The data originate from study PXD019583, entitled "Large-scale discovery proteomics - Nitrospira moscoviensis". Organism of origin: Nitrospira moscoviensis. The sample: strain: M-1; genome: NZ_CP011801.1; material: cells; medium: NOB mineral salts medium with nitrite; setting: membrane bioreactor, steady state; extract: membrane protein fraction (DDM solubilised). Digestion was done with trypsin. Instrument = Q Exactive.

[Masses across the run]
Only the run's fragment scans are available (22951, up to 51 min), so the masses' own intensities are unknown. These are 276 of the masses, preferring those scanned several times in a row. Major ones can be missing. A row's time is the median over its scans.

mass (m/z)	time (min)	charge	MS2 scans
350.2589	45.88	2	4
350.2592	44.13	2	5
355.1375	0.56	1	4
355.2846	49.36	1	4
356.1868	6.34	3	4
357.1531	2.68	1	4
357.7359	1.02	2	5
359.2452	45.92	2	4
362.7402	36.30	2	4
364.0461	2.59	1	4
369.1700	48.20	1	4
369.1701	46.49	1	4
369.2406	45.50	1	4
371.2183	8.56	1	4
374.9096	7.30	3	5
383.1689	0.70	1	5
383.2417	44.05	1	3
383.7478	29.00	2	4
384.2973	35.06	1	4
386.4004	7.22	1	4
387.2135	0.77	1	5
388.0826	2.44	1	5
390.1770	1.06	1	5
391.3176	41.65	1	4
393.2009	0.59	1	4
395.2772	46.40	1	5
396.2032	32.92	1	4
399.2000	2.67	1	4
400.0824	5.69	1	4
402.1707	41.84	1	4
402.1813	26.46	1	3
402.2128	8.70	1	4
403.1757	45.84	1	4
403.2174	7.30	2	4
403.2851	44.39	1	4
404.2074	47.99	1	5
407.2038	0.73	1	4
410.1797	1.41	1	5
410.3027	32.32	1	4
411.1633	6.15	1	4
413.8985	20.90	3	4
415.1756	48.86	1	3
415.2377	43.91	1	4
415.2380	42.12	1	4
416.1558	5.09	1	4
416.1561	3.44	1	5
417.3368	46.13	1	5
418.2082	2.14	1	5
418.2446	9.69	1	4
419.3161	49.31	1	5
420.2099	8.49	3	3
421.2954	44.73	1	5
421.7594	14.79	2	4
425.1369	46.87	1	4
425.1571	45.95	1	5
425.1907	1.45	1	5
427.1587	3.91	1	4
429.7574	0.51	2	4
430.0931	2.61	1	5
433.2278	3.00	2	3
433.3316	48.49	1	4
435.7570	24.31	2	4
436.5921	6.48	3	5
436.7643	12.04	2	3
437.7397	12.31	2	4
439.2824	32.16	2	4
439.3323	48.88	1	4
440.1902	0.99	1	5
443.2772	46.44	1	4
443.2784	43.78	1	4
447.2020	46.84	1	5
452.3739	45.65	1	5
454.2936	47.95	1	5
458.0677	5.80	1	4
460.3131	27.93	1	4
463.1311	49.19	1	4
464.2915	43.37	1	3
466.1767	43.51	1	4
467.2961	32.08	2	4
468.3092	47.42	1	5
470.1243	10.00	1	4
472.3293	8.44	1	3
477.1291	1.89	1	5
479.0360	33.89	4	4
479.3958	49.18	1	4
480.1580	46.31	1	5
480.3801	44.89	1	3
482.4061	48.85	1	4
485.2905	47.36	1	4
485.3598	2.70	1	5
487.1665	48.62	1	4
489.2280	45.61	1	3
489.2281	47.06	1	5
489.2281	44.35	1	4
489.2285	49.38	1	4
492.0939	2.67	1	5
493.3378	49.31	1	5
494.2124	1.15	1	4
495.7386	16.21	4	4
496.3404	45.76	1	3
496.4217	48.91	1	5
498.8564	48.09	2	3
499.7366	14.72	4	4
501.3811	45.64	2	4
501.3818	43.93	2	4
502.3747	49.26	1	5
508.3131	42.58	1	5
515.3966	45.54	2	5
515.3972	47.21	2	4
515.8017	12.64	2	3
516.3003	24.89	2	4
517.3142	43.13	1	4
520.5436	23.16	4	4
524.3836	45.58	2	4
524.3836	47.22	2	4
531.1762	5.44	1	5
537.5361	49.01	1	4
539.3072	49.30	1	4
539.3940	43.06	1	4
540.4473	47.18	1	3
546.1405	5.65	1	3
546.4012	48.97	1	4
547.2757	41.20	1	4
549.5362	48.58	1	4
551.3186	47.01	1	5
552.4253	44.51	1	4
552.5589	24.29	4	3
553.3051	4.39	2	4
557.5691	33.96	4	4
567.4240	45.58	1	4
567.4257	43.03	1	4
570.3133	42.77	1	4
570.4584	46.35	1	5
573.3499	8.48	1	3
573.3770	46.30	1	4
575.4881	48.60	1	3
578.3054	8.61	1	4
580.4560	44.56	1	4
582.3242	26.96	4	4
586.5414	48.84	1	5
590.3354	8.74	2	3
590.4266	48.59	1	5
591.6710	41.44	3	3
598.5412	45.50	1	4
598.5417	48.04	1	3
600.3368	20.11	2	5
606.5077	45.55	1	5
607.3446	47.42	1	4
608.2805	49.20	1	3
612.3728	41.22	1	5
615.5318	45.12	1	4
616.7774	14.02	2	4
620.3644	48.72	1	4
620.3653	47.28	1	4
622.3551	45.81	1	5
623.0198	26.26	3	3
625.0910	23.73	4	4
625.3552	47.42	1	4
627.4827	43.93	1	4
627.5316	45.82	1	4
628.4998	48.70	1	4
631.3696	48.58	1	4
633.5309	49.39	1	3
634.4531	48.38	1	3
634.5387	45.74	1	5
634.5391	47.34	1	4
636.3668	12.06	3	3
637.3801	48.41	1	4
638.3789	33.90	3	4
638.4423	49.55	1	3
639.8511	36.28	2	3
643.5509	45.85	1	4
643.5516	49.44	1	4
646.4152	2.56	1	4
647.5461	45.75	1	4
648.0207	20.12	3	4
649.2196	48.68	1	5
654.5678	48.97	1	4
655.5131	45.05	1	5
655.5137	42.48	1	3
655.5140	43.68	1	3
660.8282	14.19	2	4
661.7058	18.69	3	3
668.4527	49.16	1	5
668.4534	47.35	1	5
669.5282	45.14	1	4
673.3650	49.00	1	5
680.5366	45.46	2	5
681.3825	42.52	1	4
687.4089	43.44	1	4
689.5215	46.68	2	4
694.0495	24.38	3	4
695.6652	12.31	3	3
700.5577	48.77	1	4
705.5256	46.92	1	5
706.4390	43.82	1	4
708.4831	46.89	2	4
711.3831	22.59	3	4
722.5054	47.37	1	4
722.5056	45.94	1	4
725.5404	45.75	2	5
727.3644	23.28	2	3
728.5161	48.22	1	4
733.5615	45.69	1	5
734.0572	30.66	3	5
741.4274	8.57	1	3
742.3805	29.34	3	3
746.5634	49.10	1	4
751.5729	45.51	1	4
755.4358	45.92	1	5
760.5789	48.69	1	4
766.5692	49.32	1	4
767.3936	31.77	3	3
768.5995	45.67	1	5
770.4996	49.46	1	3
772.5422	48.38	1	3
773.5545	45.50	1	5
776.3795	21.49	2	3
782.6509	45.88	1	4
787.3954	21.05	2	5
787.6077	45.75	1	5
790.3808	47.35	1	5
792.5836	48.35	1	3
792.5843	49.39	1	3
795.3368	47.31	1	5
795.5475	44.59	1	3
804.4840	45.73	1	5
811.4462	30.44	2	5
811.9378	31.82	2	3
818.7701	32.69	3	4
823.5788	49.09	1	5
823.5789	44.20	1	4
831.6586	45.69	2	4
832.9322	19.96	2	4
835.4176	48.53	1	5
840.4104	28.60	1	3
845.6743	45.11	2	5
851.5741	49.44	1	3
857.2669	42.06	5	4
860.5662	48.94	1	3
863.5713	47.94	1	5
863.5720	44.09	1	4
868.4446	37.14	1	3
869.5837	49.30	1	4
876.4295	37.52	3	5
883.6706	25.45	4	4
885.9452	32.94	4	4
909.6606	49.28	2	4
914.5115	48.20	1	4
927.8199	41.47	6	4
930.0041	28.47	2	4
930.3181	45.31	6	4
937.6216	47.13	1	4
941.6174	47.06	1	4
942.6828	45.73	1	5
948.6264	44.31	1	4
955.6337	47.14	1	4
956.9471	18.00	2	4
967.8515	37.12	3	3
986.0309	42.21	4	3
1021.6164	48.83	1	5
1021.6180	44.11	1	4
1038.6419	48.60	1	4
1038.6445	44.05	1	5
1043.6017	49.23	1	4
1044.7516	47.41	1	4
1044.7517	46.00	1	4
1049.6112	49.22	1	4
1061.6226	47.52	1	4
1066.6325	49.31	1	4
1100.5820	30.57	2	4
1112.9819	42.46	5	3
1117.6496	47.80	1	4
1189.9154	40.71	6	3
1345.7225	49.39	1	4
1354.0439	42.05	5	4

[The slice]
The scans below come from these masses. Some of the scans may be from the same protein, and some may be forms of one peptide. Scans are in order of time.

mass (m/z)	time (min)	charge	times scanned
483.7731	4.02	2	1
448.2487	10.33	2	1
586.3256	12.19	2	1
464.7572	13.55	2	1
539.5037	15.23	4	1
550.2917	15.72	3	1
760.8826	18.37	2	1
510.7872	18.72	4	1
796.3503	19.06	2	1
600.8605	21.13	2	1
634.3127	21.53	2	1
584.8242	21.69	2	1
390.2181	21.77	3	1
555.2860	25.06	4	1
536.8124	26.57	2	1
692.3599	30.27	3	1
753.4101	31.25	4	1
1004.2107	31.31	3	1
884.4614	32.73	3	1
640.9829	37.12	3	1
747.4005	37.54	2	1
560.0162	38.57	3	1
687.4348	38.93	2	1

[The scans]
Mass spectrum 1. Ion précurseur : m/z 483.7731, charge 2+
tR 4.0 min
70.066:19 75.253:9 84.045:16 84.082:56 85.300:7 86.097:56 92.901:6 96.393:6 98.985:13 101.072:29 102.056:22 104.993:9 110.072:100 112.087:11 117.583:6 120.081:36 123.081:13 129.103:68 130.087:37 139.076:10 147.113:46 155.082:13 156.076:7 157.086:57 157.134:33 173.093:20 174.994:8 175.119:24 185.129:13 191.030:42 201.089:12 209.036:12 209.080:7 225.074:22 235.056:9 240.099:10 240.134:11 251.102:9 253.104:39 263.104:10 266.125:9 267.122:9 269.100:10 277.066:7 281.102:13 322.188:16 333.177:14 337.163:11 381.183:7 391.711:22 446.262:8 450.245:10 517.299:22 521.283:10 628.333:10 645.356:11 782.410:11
Suggested sequence: ALHQALGEK
Estimated probability: 0.99
Source protein: Imidazoleglycerol-phosphate dehydratase (hisB, A0A0K2G8G2)
Peak labels:
mz,ion
147.11,y1 +K
333.18,y3 +GE
446.26,y4 +L
517.30,y5 +A
645.36,y6 +Q
782.41,y7 +H
391.71,y7++
185.13,b2 +AL
322.19,b3 +H
450.25,b4 +Q
521.28,b5 +A
129.10,y1-H2O
130.09,y1-NH3
628.33,y6-NH3
157.13,a2
337.16,internal HQA
84.05,Imm-E-H2O
84.08,Imm-K-NH3
86.10,Imm-L/I
101.07,Imm-Q
102.06,Imm-E
110.07,Imm-H

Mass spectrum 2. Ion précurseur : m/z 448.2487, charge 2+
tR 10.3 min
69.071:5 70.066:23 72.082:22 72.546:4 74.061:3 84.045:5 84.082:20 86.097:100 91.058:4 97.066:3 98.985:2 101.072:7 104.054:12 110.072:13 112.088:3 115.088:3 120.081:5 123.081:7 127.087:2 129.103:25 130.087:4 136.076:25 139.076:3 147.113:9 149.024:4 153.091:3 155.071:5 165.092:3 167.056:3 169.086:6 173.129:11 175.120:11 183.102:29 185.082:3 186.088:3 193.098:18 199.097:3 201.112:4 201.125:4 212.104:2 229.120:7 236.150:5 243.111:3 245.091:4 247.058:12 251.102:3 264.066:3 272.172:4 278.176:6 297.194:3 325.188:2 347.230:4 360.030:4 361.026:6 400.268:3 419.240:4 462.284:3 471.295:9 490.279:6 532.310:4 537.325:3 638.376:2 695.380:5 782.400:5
Suggested sequence: ISYGQTVK
Estimated probability: 0.99
Source protein: Carboxypeptidase regulatory-like domain-containing protein (NITMOv2_0730, A0A0K2G867)
Peak labels:
mz,ion
147.11,y1 +K
347.23,y3 +TV
532.31,y5 +GQ
695.38,y6 +Y
782.40,y7 +S
201.13,b2 +IS
129.10,y1-H2O
130.09,y1-NH3
173.13,a2
72.08,Imm-V
74.06,Imm-T
84.05,Imm-Q-NH3
84.08,Imm-K-NH3
86.10,Imm-L/I
101.07,Imm-Q
136.08,Imm-Y

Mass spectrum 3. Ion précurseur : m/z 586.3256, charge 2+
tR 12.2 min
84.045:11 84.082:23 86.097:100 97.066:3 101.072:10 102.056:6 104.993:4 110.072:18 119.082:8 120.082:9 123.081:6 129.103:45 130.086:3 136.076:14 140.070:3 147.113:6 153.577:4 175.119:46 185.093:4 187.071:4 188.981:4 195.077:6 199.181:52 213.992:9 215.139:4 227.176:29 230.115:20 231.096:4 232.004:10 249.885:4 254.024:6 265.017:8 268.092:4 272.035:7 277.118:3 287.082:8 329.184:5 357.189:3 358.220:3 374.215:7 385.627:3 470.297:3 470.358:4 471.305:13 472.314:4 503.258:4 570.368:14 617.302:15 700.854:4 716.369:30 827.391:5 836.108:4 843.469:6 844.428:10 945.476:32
Suggested sequence: LITQVNEQAR
Estimated probability: 0.99
Source protein: Signal recognition particle receptor FtsY (ftsY, A0A0K2GIP2)
Peak labels:
mz,ion
175.12,y1 +R
374.22,y3 +QA
503.26,y4 +E
617.30,y5 +N
716.37,y6 +V
844.43,y7 +Q
945.48,y8 +T
227.18,b2 +LI
357.19,y3-NH3
199.18,a2
215.14,internal IT
230.12,internal TQ
329.18,internal TQV
84.05,Imm-E-H2O
86.10,Imm-L/I
101.07,Imm-Q
102.06,Imm-E

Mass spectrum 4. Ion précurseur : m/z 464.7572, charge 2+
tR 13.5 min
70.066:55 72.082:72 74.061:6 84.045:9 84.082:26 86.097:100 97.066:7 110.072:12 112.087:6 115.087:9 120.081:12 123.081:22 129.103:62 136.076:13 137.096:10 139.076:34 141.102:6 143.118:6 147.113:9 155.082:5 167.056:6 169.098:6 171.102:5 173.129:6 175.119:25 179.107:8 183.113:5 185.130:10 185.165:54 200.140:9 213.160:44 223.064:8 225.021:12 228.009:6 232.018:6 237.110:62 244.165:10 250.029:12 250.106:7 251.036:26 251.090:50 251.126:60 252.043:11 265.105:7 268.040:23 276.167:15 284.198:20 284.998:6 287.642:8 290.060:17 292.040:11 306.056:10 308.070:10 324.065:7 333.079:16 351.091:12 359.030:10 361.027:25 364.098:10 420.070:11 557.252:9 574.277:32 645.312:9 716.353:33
Suggested sequence: VLAAPGMNR
Estimated probability: 0.95
Source protein: Lipoprotein (NITMOv2_1527, A0A0K2GBJ4)
Peak labels:
mz,ion
175.12,y1 +R
574.28,y5
287.64,y5++
645.31,y6 +A
716.35,y7 +A
213.16,b2 +VL
284.20,b3 +A
557.25,y5-NH3
185.17,a2
70.07,Imm-P
72.08,Imm-V
86.10,Imm-L/I
112.09,Imm-R-NH3

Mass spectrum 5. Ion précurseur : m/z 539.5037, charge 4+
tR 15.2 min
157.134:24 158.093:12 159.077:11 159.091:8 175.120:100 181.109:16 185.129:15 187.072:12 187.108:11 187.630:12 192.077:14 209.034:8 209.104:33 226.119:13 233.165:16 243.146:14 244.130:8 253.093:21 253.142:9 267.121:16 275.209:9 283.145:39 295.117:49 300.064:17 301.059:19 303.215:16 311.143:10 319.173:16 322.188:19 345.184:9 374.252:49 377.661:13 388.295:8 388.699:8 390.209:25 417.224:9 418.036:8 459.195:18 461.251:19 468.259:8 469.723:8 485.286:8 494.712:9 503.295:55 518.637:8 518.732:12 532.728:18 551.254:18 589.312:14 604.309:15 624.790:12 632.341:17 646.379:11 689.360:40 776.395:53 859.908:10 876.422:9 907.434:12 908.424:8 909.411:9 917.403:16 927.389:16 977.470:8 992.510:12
Suggested sequence: IAHDTERDYFMSGEEAKR
Estimated probability: 0.99
Source protein: ATP-dependent Clp protease proteolytic subunit (clpP, A0A0K2G6Z7)
Peak labels:
mz,ion
175.12,y1 +R
303.22,y2 +K
374.25,y3 +A
187.63,y3++
503.30,y4 +E
632.34,y5 +E
689.36,y6 +G
345.18,y6++
776.40,y7 +S
388.70,y7++
907.43,y8 +M
859.91,y14++
917.40,y15++ +D
185.13,b2 +IA
322.19,b3 +H
469.72,b8++
551.25,b9++ +Y
624.79,b10++ +F
158.09,y1-NH3
485.29,y4-H2O
243.15,y4-H2O++
157.13,a2
159.08,internal GE-CO
181.11,internal AH-CO
187.07,internal GE
209.10,internal AH
253.09,internal HD
283.15,internal YF-CO
311.14,internal YF

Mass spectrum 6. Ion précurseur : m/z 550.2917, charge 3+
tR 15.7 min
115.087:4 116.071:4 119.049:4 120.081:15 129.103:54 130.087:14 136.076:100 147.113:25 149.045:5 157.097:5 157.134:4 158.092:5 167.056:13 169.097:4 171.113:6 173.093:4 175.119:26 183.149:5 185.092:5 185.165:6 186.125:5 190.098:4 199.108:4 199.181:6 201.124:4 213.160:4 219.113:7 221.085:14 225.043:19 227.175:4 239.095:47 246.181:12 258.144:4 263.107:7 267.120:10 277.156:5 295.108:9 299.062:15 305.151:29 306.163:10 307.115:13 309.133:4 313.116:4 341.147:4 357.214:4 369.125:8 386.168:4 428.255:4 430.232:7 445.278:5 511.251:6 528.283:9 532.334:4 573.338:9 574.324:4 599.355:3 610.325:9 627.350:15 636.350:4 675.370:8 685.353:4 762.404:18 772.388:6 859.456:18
Suggested sequence: KLDNGVYPSTEQGLK
Estimated probability: 0.99
Source protein: Type II secretion system core protein G (gspG, A0A0K2GCE2)
Peak labels:
mz,ion
147.11,y1 +K
445.28,y4 +QGL
574.32,y5 +E
675.37,y6 +T
762.40,y7 +S
859.46,y8 +P
430.23,y8++
357.21,b3 +KLD
528.28,b5 +NG
627.35,b6 +V
129.10,y1-H2O
130.09,y1-NH3
428.26,y4-NH3
511.25,b5-NH3
610.33,b6-NH3
599.36,a6
386.17,internal DNGV
136.08,Imm-Y

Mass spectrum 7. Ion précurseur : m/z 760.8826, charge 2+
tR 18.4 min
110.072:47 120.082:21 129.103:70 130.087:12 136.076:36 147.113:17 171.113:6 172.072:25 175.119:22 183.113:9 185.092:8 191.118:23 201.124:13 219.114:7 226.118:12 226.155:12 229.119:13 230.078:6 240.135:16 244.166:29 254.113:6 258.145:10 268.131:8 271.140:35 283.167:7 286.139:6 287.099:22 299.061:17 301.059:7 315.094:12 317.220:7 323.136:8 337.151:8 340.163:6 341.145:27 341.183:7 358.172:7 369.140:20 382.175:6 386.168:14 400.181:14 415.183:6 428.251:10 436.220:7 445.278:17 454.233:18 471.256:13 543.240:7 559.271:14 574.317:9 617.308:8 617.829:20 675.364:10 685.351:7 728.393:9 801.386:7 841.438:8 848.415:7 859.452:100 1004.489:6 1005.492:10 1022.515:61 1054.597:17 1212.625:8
Against scan 6, this peptide measures about 128.10 Da lighter. Shared peaks include that scan's y1, y4, y5, y6 and y8. Moved by the same mass: scan 6's b5 to 400.18 (b4 here).
Suggested sequence: LDNGVYPSTEQGLK
Estimated probability: 0.98
Source protein: Type II secretion system core protein G (gspG, A0A0K2GCE2)
Peak labels:
mz,ion
147.11,y1 +K
317.22,y3 +GL
445.28,y4 +Q
574.32,y5 +E
675.36,y6 +T
859.45,y8 +PS
1022.52,y9 +Y
229.12,b2 +LD
400.18,b4 +NG
129.10,y1-H2O
130.09,y1-NH3
428.25,y4-NH3
841.44,y8-H2O
1004.49,y9-H2O
1005.49,y9-NH3
382.18,b4-H2O
201.12,a2
268.13,internal PST-H2O
271.14,internal NGV
286.14,internal PST
287.10,internal DNG
386.17,internal DNGV
415.18,internal PSTE
543.24,internal PSTEQ
136.08,Imm-Y

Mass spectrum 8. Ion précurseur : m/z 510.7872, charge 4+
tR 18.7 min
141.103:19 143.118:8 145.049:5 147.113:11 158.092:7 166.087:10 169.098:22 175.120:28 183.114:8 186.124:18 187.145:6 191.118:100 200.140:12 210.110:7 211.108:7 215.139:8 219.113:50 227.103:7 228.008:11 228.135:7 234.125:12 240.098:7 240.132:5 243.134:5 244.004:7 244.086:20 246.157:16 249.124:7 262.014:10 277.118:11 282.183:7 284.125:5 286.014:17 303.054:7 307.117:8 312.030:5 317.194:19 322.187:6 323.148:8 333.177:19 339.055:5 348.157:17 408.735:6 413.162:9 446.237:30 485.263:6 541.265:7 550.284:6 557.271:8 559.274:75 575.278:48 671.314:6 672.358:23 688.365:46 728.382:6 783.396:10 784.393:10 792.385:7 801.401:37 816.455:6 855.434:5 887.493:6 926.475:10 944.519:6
Suggested sequence: none found

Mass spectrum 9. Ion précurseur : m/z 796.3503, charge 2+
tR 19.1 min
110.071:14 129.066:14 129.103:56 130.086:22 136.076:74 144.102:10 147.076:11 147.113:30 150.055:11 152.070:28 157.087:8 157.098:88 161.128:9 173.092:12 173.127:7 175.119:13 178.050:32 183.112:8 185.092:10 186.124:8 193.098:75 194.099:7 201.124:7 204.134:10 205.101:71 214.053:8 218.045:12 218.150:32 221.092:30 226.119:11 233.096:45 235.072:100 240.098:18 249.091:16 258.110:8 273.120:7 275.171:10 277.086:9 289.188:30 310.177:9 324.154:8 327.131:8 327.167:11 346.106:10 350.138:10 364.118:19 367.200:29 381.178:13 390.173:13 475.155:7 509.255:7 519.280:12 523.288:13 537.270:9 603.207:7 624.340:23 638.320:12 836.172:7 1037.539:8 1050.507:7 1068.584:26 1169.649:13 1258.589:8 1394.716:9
Suggested sequence: unidentified

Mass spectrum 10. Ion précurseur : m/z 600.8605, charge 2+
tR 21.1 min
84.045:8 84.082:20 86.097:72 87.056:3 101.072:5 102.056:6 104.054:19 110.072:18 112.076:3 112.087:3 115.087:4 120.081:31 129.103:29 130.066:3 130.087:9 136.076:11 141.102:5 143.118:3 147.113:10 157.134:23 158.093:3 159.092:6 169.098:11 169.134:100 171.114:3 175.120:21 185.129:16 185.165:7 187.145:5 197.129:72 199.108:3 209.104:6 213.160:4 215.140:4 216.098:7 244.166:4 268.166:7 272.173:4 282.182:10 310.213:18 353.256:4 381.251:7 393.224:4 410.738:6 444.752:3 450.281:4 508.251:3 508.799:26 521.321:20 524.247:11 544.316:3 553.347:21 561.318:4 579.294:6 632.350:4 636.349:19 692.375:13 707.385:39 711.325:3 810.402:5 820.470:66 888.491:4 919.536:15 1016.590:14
Suggested sequence: LAPVLADAFRK
Estimated probability: 0.99
Source protein: Lipoprotein (NITMOv2_1527, A0A0K2GBJ4)
Peak labels:
mz,ion
147.11,y1 +K
450.28,y3 +FR
521.32,y4 +A
636.35,y5 +D
707.39,y6 +A
820.47,y7 +L
410.74,y7++
919.54,y8 +V
1016.59,y9 +P
508.80,y9++
544.32,y10++ +A
185.13,b2 +LA
282.18,b3 +P
381.25,b4 +V
129.10,y1-H2O
130.09,y1-NH3
157.13,a2
353.26,a4
141.10,internal AP-CO
169.10,internal AP
169.13,internal PV-CO
185.17,internal VL-CO
197.13,internal PV
213.16,internal VL
268.17,internal APV
310.21,internal PVL
84.08,Imm-K-NH3
86.10,Imm-L/I
112.09,Imm-R-NH3
120.08,Imm-F

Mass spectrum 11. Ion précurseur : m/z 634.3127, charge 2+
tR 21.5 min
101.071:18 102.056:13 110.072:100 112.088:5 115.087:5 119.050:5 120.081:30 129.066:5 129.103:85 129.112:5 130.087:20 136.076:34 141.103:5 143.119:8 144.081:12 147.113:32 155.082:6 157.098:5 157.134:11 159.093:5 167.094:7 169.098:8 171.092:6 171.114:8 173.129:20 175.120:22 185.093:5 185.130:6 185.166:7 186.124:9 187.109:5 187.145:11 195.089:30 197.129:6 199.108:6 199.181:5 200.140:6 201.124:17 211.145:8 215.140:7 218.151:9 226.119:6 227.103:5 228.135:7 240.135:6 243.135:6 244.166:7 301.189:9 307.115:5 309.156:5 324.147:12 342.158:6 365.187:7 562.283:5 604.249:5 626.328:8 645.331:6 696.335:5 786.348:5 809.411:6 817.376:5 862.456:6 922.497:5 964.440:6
Suggested sequence: HGFFDVTVM[+15.9949]AK
Estimated probability: 0.99
Source protein: Imidazoleglycerol-phosphate dehydratase (hisB, A0A0K2G8G2)
Peak labels:
mz,ion
147.11,y1 +K
218.15,y2 +A
365.19,y3 +M[+15.9949]
195.09,b2 +HG
342.16,b3 +F
604.25,b5 +FD
129.10,y1-H2O
130.09,y1-NH3
200.14,y2-H2O
201.12,y2-NH3
301.19,y3-CH4SO
324.15,b3-H2O
167.09,a2
110.07,Imm-H
120.08,Imm-F

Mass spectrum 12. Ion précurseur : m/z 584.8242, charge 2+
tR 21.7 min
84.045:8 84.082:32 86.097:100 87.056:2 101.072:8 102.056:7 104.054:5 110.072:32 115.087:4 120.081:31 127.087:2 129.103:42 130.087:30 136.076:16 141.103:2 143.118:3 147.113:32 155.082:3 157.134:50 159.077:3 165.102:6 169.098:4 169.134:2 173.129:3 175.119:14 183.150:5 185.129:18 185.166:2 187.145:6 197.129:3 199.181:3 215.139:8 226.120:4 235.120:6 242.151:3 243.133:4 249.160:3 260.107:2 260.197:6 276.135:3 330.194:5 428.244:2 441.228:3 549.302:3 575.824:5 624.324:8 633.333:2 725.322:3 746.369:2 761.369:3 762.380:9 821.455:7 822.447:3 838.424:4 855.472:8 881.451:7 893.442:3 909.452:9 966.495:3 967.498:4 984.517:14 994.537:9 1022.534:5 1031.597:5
Suggested sequence: ALEYREFLK
Estimated probability: 0.99
Source protein: Lipoprotein (NITMOv2_1527, A0A0K2GBJ4)
Peak labels:
mz,ion
147.11,y1 +K
260.20,y2 +L
855.47,y6
428.24,y6++
984.52,y7 +E
549.30,y8++ +L
185.13,b2 +AL
633.33,b5 +EYR
762.38,b6 +E
909.45,b7 +F
1022.53,b8 +L
129.10,y1-H2O
130.09,y1-NH3
967.50,y7-NH3
157.13,a2
881.45,a7
994.54,a8
575.82,parent-H2O++
215.14,internal LE-CO
243.13,internal LE
84.05,Imm-E-H2O
84.08,Imm-K-NH3
86.10,Imm-L/I
102.06,Imm-E
120.08,Imm-F
136.08,Imm-Y

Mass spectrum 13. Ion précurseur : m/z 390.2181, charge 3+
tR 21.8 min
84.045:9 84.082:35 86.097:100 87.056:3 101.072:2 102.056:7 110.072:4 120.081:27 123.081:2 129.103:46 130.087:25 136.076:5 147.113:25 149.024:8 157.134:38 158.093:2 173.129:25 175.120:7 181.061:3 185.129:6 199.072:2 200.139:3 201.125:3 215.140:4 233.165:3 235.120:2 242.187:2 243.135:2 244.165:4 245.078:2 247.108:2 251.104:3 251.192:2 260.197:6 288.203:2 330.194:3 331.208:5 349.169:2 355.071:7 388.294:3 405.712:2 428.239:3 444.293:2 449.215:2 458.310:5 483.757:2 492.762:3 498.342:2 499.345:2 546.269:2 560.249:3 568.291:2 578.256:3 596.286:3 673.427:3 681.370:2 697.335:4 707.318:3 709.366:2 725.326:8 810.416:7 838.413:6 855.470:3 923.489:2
The same neutral mass as scan 12, in a different charge state and at about the same time. Recurring here: scan 12's b2, y1, y2, y6 and y6++.
Suggested sequence: ALEYREFLK
Estimated probability: 0.98
Source protein: Lipoprotein (NITMOv2_1527, A0A0K2GBJ4)
Peak labels:
mz,ion
147.11,y1 +K
260.20,y2 +L
855.47,y6
428.24,y6++
492.76,y7++ +E
185.13,b2 +AL
129.10,y1-H2O
130.09,y1-NH3
242.19,y2-H2O
483.76,y7-H2O++
157.13,a2
215.14,internal LE-CO
243.14,internal LE
449.22,internal EYR
578.26,internal EYRE
596.29,internal YREF
84.05,Imm-E-H2O
84.08,Imm-K-NH3
86.10,Imm-L/I
102.06,Imm-E
120.08,Imm-F
136.08,Imm-Y

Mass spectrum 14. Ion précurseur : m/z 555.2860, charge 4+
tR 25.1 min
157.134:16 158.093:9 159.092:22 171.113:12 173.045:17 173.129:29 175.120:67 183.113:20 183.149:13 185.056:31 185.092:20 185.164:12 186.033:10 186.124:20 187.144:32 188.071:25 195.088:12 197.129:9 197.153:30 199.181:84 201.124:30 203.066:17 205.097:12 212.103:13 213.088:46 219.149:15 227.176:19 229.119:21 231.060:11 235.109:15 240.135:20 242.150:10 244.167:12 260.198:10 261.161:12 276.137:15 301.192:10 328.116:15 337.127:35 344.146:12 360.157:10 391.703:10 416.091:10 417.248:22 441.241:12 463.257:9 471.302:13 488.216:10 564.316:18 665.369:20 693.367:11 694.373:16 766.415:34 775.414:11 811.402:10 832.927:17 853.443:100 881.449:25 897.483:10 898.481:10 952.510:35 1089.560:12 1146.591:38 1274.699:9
Suggested sequence: ILDDPDFQKGHVSTTFLER
Estimated probability: 0.99
Source protein: Biotin carboxylase (accC, A0A0K2GCB2)
Peak labels:
mz,ion
175.12,y1 +R
417.25,y3 +LE
564.32,y4 +F
665.37,y5 +T
766.42,y6 +T
853.44,y7 +S
952.51,y8 +V
1089.56,y9 +H
1146.59,y10 +G
1274.70,y11 +K
775.41,y13++ +FQ
832.93,y14++ +D
881.45,y15++ +P
227.18,b2 +IL
158.09,y1-NH3
693.37,y12-NH3++
199.18,a2
185.09,internal DP-CO
186.12,internal KG
195.09,internal GH
201.12,internal LD-CO
203.07,internal DD-CO
213.09,internal DP
229.12,internal LD
231.06,internal DD
261.16,internal FL
276.14,internal FQ
328.12,internal DDP
344.15,internal LDD
360.16,internal PDF
463.26,internal TTFL
488.22,internal PDFQ

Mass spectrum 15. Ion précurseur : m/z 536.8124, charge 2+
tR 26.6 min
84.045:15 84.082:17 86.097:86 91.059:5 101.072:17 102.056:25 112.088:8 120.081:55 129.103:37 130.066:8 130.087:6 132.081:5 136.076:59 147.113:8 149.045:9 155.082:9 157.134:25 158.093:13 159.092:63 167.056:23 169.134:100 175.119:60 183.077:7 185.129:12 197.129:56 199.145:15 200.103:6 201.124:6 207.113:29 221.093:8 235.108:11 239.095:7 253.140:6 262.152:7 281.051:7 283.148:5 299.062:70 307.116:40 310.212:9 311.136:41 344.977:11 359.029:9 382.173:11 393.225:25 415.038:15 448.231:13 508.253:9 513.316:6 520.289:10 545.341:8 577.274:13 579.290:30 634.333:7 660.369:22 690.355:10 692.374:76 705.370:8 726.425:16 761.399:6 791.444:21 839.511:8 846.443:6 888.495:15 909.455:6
Relative to scan 10, the neutral mass is about 128.10 Da lighter. Shared peaks include that scan's b2. Shifted by that mass: that scan's y4 to 393.23 (y3 here), y5 to 508.25 (y4 here), y6 to 579.29 (y5 here), y7 to 692.37 (y6 here), y8 to 791.44 (y7 here).
Suggested sequence: LAPVLADAFR
Estimated probability: 0.99
Source protein: Lipoprotein (NITMOv2_1527, A0A0K2GBJ4)
Peak labels:
mz,ion
175.12,y1 +R
393.23,y3 +AF
508.25,y4 +D
579.29,y5 +A
692.37,y6 +L
791.44,y7 +V
888.50,y8 +P
185.13,b2 +LA
158.09,y1-NH3
157.13,a2
310.21,internal PVL
86.10,Imm-L/I
112.09,Imm-R-NH3
120.08,Imm-F

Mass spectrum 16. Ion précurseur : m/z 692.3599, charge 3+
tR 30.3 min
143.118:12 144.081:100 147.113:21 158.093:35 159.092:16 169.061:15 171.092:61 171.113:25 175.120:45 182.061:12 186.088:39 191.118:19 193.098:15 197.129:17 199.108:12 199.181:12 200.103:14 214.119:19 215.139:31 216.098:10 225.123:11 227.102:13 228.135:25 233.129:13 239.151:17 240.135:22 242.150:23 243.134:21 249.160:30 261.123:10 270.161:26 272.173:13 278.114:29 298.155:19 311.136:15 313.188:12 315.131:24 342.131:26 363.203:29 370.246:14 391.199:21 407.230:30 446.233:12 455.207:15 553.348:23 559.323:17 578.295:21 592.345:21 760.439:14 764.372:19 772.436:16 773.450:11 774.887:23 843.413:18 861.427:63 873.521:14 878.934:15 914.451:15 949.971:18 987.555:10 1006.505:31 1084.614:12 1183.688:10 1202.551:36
Suggested sequence: LGGYLQKLPEDPWGNPYK
Estimated probability: 0.99
Source protein: Type II secretion system core protein G (gspG, A0A0K2GCE2)
Peak labels:
mz,ion
147.11,y1 +K
407.23,y3 +PY
578.30,y5 +GN
764.37,y6 +W
861.43,y7 +P
1202.55,y10 +PED
171.11,b2 +LG
228.14,b3 +G
391.20,b4 +Y
760.44,b7 +LQK
873.52,b8 +L
143.12,a2
363.20,a4
278.11,internal GGY
342.13,internal PED
370.25,internal LQK
455.21,internal PWGN
159.09,Imm-W

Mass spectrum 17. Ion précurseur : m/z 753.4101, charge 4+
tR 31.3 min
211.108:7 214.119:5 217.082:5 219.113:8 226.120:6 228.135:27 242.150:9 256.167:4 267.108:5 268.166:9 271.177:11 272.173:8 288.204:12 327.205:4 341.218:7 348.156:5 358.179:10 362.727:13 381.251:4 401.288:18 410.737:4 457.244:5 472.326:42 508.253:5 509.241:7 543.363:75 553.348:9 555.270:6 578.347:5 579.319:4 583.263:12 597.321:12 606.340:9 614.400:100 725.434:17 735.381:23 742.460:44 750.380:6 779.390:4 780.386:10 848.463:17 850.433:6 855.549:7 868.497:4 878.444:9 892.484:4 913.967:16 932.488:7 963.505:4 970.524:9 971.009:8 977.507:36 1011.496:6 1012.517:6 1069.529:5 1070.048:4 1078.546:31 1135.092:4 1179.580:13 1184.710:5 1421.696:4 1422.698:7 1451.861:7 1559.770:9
Suggested sequence: VQLQHEIEPAGYGHPVALTDLQAAAILR
Estimated probability: 0.99
Source protein: Lipoprotein (NITMOv2_1527, A0A0K2GBJ4)
Peak labels:
mz,ion
288.20,y2 +LR
401.29,y3 +I
472.33,y4 +A
543.36,y5 +A
614.40,y6 +A
742.46,y7 +Q
855.55,y8 +L
1184.71,y11 +LTD
1451.86,y14 +PVA
228.14,b2 +VQ
341.22,b3 +L
606.34,b5 +QH
735.38,b6 +E
848.46,b7 +I
977.51,b8 +E
1422.70,b13
1559.77,b14 +H
780.39,b14++
878.44,b16++ +PV
913.97,b17++ +A
1078.55,b20++ +LTD
1135.09,b21++ +L
271.18,y2-NH3
725.43,y7-NH3
211.11,b2-NH3
1012.52,b19-NH3++
214.12,internal AAA
217.08,internal TD
226.12,internal PAG
242.15,internal QL
256.17,internal AAI
267.11,internal HE
268.17,internal PVA
327.21,internal AAAI
381.25,internal PVAL
508.25,internal LQHE
509.24,internal HEIE
583.26,internal PAGYGH

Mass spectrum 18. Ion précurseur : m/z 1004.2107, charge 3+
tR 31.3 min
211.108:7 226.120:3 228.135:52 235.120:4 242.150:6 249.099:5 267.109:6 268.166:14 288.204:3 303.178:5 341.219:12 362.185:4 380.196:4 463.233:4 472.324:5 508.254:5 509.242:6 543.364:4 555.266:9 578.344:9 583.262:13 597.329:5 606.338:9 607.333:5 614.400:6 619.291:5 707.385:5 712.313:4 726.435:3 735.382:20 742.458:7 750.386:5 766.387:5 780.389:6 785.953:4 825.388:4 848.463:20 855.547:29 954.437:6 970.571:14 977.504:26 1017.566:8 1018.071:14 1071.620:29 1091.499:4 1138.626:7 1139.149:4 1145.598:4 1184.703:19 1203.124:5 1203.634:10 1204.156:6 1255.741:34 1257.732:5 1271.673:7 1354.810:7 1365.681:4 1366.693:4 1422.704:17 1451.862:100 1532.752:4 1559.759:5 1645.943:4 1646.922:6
The same neutral mass as scan 17, at another charge and at about the same time. Shared peaks include scan 17's y2, y4, y5, y6, y7, y8, y11 and y14.
Suggested sequence: VQLQHEIEPAGYGHPVALTDLQAAAILR
Estimated probability: 0.99
Source protein: Lipoprotein (NITMOv2_1527, A0A0K2GBJ4)
Peak labels:
mz,ion
288.20,y2 +LR
472.32,y4 +AI
543.36,y5 +A
614.40,y6 +A
742.46,y7 +Q
855.55,y8 +L
970.57,y9 +D
1071.62,y10 +T
1184.70,y11 +L
1255.74,y12 +A
1354.81,y13 +V
1451.86,y14 +P
726.44,y14++
1645.94,y16 +GH
1017.57,y20++
1138.63,y22++ +IE
1271.67,y24++ +HE
228.14,b2 +VQ
341.22,b3 +L
606.34,b5 +QH
735.38,b6 +E
848.46,b7 +I
977.50,b8 +E
1145.60,b10 +PA
1365.68,b12 +GY
1422.70,b13 +G
1559.76,b14 +H
780.39,b14++
785.95,y15-H2O++
211.11,b2-NH3
578.34,a5
707.39,a6
226.12,internal PAG
235.12,internal HP
242.15,internal QL
249.10,internal HE-H2O
267.11,internal HE
268.17,internal PVA
362.19,internal HEI-H2O
380.20,internal HEI
508.25,internal LQHE
583.26,internal PAGYGH
597.33,internal PVALTD
1018.07,y20++ 13C
1366.69,b12 13C

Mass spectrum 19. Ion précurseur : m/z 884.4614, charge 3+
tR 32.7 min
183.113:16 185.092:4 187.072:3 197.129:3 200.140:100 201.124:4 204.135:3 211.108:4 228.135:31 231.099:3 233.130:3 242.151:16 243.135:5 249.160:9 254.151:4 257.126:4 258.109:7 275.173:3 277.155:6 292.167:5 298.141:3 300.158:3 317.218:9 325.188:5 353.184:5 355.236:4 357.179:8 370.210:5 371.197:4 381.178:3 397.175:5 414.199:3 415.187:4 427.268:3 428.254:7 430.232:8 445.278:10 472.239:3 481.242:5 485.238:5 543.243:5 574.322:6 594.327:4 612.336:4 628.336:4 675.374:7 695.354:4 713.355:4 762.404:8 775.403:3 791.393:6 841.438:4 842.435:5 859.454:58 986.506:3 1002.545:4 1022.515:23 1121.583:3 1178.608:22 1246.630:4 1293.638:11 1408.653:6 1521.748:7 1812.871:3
Compared with scan 6, this peptide measures about 1002.51 Da heavier. Recurring here: that scan's y4, y5, y6, y7, y8 and y8++.
Suggested sequence: NIEGALQLYKLDN[+0.9840]GVYPSTEQGLK
Estimated probability: 0.99
Source protein: Type II secretion system core protein G (gspG, A0A0K2GCE2)
Peak labels:
mz,ion
317.22,y3 +GLK
445.28,y4 +Q
574.32,y5 +E
675.37,y6 +T
762.40,y7 +S
859.45,y8 +P
430.23,y8++
1022.52,y9 +Y
1121.58,y10 +V
1178.61,y11 +G
1293.64,y12 +N[+0.9840]
1408.65,y13 +D
1521.75,y14 +L
228.14,b2 +NI
357.18,b3 +E
414.20,b4 +G
485.24,b5 +A
1002.55,b9
427.27,y4-H2O
428.25,y4-NH3
841.44,y8-H2O
842.44,y8-NH3
211.11,b2-NH3
397.18,b4-NH3
200.14,a2
185.09,internal PS
187.07,internal EG
231.10,internal TE
242.15,internal LQ
243.14,internal IE
249.16,internal LY-CO
258.11,internal EQ
277.16,internal LY
292.17,internal YK
300.16,internal IEG
355.24,internal LQL
370.21,internal GALQ
371.20,internal IEGA
415.19,internal PSTE
472.24,internal KLDN[+0.9840]
543.24,internal PSTEQ

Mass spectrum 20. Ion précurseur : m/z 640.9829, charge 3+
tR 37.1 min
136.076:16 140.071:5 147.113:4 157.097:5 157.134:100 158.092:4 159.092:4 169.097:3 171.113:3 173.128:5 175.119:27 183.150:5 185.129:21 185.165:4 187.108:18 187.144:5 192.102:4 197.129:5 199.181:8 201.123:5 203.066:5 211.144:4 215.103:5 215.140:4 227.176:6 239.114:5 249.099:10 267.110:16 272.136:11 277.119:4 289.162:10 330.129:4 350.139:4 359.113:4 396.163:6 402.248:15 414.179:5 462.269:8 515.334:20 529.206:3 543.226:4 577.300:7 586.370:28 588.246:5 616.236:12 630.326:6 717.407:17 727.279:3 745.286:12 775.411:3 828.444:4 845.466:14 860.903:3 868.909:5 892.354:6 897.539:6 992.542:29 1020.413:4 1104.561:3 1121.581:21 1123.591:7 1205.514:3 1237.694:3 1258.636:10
Suggested sequence: AISDFEHEFQMALINR
Estimated probability: 0.99
Source protein: Phosphopantetheine adenylyltransferase (coaD, A0A0K2GC93)
Peak labels:
mz,ion
175.12,y1 +R
289.16,y2 +N
402.25,y3 +I
515.33,y4 +L
586.37,y5 +A
717.41,y6 +M
845.47,y7 +Q
992.54,y8 +F
1121.58,y9 +E
1258.64,y10 +H
868.91,y14++
185.13,b2 +AI
158.09,y1-NH3
272.14,y2-NH3
828.44,y7-NH3
1104.56,y9-NH3
157.13,a2
173.13,internal IS-CO
199.18,internal LI-CO
201.12,internal IS
203.07,internal SD
227.18,internal LI
239.11,internal EH-CO
249.10,internal EH-H2O
267.11,internal EH
277.12,internal FE
350.14,internal SDF
414.18,internal FEH
529.21,internal DFEH

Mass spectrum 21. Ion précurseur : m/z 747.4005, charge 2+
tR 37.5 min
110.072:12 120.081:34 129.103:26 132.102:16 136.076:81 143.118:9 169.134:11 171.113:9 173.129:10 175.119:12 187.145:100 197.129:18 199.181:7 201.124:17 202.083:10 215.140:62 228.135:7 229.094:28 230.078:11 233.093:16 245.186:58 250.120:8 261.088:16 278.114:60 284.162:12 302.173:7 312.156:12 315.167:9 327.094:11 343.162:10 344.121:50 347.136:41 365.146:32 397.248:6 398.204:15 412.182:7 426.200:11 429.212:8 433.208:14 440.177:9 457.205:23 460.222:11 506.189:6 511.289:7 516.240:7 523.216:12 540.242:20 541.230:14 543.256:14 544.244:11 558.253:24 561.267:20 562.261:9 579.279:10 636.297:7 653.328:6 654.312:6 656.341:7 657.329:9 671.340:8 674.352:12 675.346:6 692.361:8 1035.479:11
Suggested sequence: none found

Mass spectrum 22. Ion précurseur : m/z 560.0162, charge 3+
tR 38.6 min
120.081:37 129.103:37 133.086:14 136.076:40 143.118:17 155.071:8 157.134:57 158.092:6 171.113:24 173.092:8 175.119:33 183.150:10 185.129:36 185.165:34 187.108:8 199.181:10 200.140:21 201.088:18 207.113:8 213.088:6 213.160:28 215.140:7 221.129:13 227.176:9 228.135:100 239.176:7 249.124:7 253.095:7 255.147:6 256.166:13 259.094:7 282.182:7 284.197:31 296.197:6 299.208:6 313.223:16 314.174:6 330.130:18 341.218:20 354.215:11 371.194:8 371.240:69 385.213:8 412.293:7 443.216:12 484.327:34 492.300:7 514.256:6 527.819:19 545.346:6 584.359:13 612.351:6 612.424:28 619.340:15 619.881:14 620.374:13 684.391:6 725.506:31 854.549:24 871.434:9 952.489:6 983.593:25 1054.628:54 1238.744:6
Suggested sequence: GGILVAIAEELKIPVR
Estimated probability: 0.99
Source protein: Signal recognition particle receptor FtsY (ftsY, A0A0K2GIP2)
Peak labels:
mz,ion
175.12,y1 +R
371.24,y3 +PV
484.33,y4 +I
612.42,y5 +K
725.51,y6 +L
854.55,y7 +E
983.59,y8 +E
492.30,y8++
1054.63,y9 +A
527.82,y9++
584.36,y10++ +I
1238.74,y11 +A
619.88,y11++
228.14,b3 +GGI
341.22,b4 +L
158.09,y1-NH3
354.22,y3-NH3
200.14,a3
313.22,a4
143.12,internal GI-CO
157.13,internal AI-CO
171.11,internal GI
173.09,internal AE-CO
185.13,internal AI
185.17,internal LV-CO
199.18,internal IL-CO
201.09,internal AE
213.16,internal LV
227.18,internal IL
256.17,internal AIA
259.09,internal EE
284.20,internal GIL
314.17,internal IAE
330.13,internal AEE
385.21,internal AIAE
443.22,internal IAEE

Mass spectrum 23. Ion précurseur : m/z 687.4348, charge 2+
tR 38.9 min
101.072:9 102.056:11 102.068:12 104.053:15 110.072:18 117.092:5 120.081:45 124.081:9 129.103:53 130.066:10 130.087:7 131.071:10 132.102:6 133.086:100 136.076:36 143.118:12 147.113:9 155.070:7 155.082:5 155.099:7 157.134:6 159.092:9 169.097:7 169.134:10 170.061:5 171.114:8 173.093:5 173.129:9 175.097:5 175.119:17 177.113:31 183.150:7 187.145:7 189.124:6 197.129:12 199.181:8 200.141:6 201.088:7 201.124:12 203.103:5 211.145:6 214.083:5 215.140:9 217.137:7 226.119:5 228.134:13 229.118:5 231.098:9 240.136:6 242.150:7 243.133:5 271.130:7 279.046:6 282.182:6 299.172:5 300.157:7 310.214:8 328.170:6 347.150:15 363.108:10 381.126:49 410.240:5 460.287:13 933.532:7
Suggested sequence: none found

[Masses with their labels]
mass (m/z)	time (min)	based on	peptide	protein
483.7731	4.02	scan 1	ALHQALGEK	hisB
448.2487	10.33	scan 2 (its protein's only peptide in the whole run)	ISYGQTVK	Carboxypeptidase regulatory-like domain-containing protein (A0A0K2G867) (rests on one peptide)
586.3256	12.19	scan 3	LITQVNEQAR	ftsY
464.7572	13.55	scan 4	VLAAPGMNR	Lipoprotein (A0A0K2GBJ4)
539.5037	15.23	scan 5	IAHDTERDYFMSGEEAKR	clpP
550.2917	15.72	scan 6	KLDNGVYPSTEQGLK	gspG
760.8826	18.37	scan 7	LDNGVYPSTEQGLK	gspG
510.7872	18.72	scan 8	not assigned	-
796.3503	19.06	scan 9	not assigned	-
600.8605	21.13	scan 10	LAPVLADAFRK	Lipoprotein (A0A0K2GBJ4)
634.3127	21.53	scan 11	HGFFDVTVM[+15.9949]AK	hisB
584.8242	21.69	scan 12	ALEYREFLK	Lipoprotein (A0A0K2GBJ4)
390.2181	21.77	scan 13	ALEYREFLK	Lipoprotein (A0A0K2GBJ4)
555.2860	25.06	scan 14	ILDDPDFQKGHVSTTFLER	accC
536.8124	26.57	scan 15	LAPVLADAFR	Lipoprotein (A0A0K2GBJ4)
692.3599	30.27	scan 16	LGGYLQKLPEDPWGNPYK	gspG
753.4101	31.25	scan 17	VQLQHEIEPAGYGHPVALTDLQAAAILR	Lipoprotein (A0A0K2GBJ4)
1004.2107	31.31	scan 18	VQLQHEIEPAGYGHPVALTDLQAAAILR	Lipoprotein (A0A0K2GBJ4)
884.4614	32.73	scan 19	NIEGALQLYKLDN[+0.9840]GVYPSTEQGLK	gspG
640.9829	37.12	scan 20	AISDFEHEFQMALINR	coaD
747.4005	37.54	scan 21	not assigned	-
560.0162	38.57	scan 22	GGILVAIAEELKIPVR	ftsY
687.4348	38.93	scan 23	not assigned	-

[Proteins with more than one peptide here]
- Scans 1 and 11: 2 peptides of Imidazoleglycerol-phosphate dehydratase (hisB, A0A0K2G8G2). These scans cover residues 52-62 and 83-91 of its 201 residues.
- Scans 3 and 22: 2 peptides of Signal recognition particle receptor FtsY (ftsY, A0A0K2GIP2). These scans cover residues 55-64 and 265-280 of its 311 residues.
- Scans 4, 10, 12, 13, 15, 17 and 18: 5 peptides of Lipoprotein (NITMOv2_1527, A0A0K2GBJ4). These scans cover residues 46-73, 106-116, 126-134 and 204-212 of its 220 residues.
- Scans 6, 7, 16 and 19: 4 peptides of Type II secretion system core protein G (gspG, A0A0K2GCE2). These scans cover residues 83-106 and 123-140 of its 178 residues.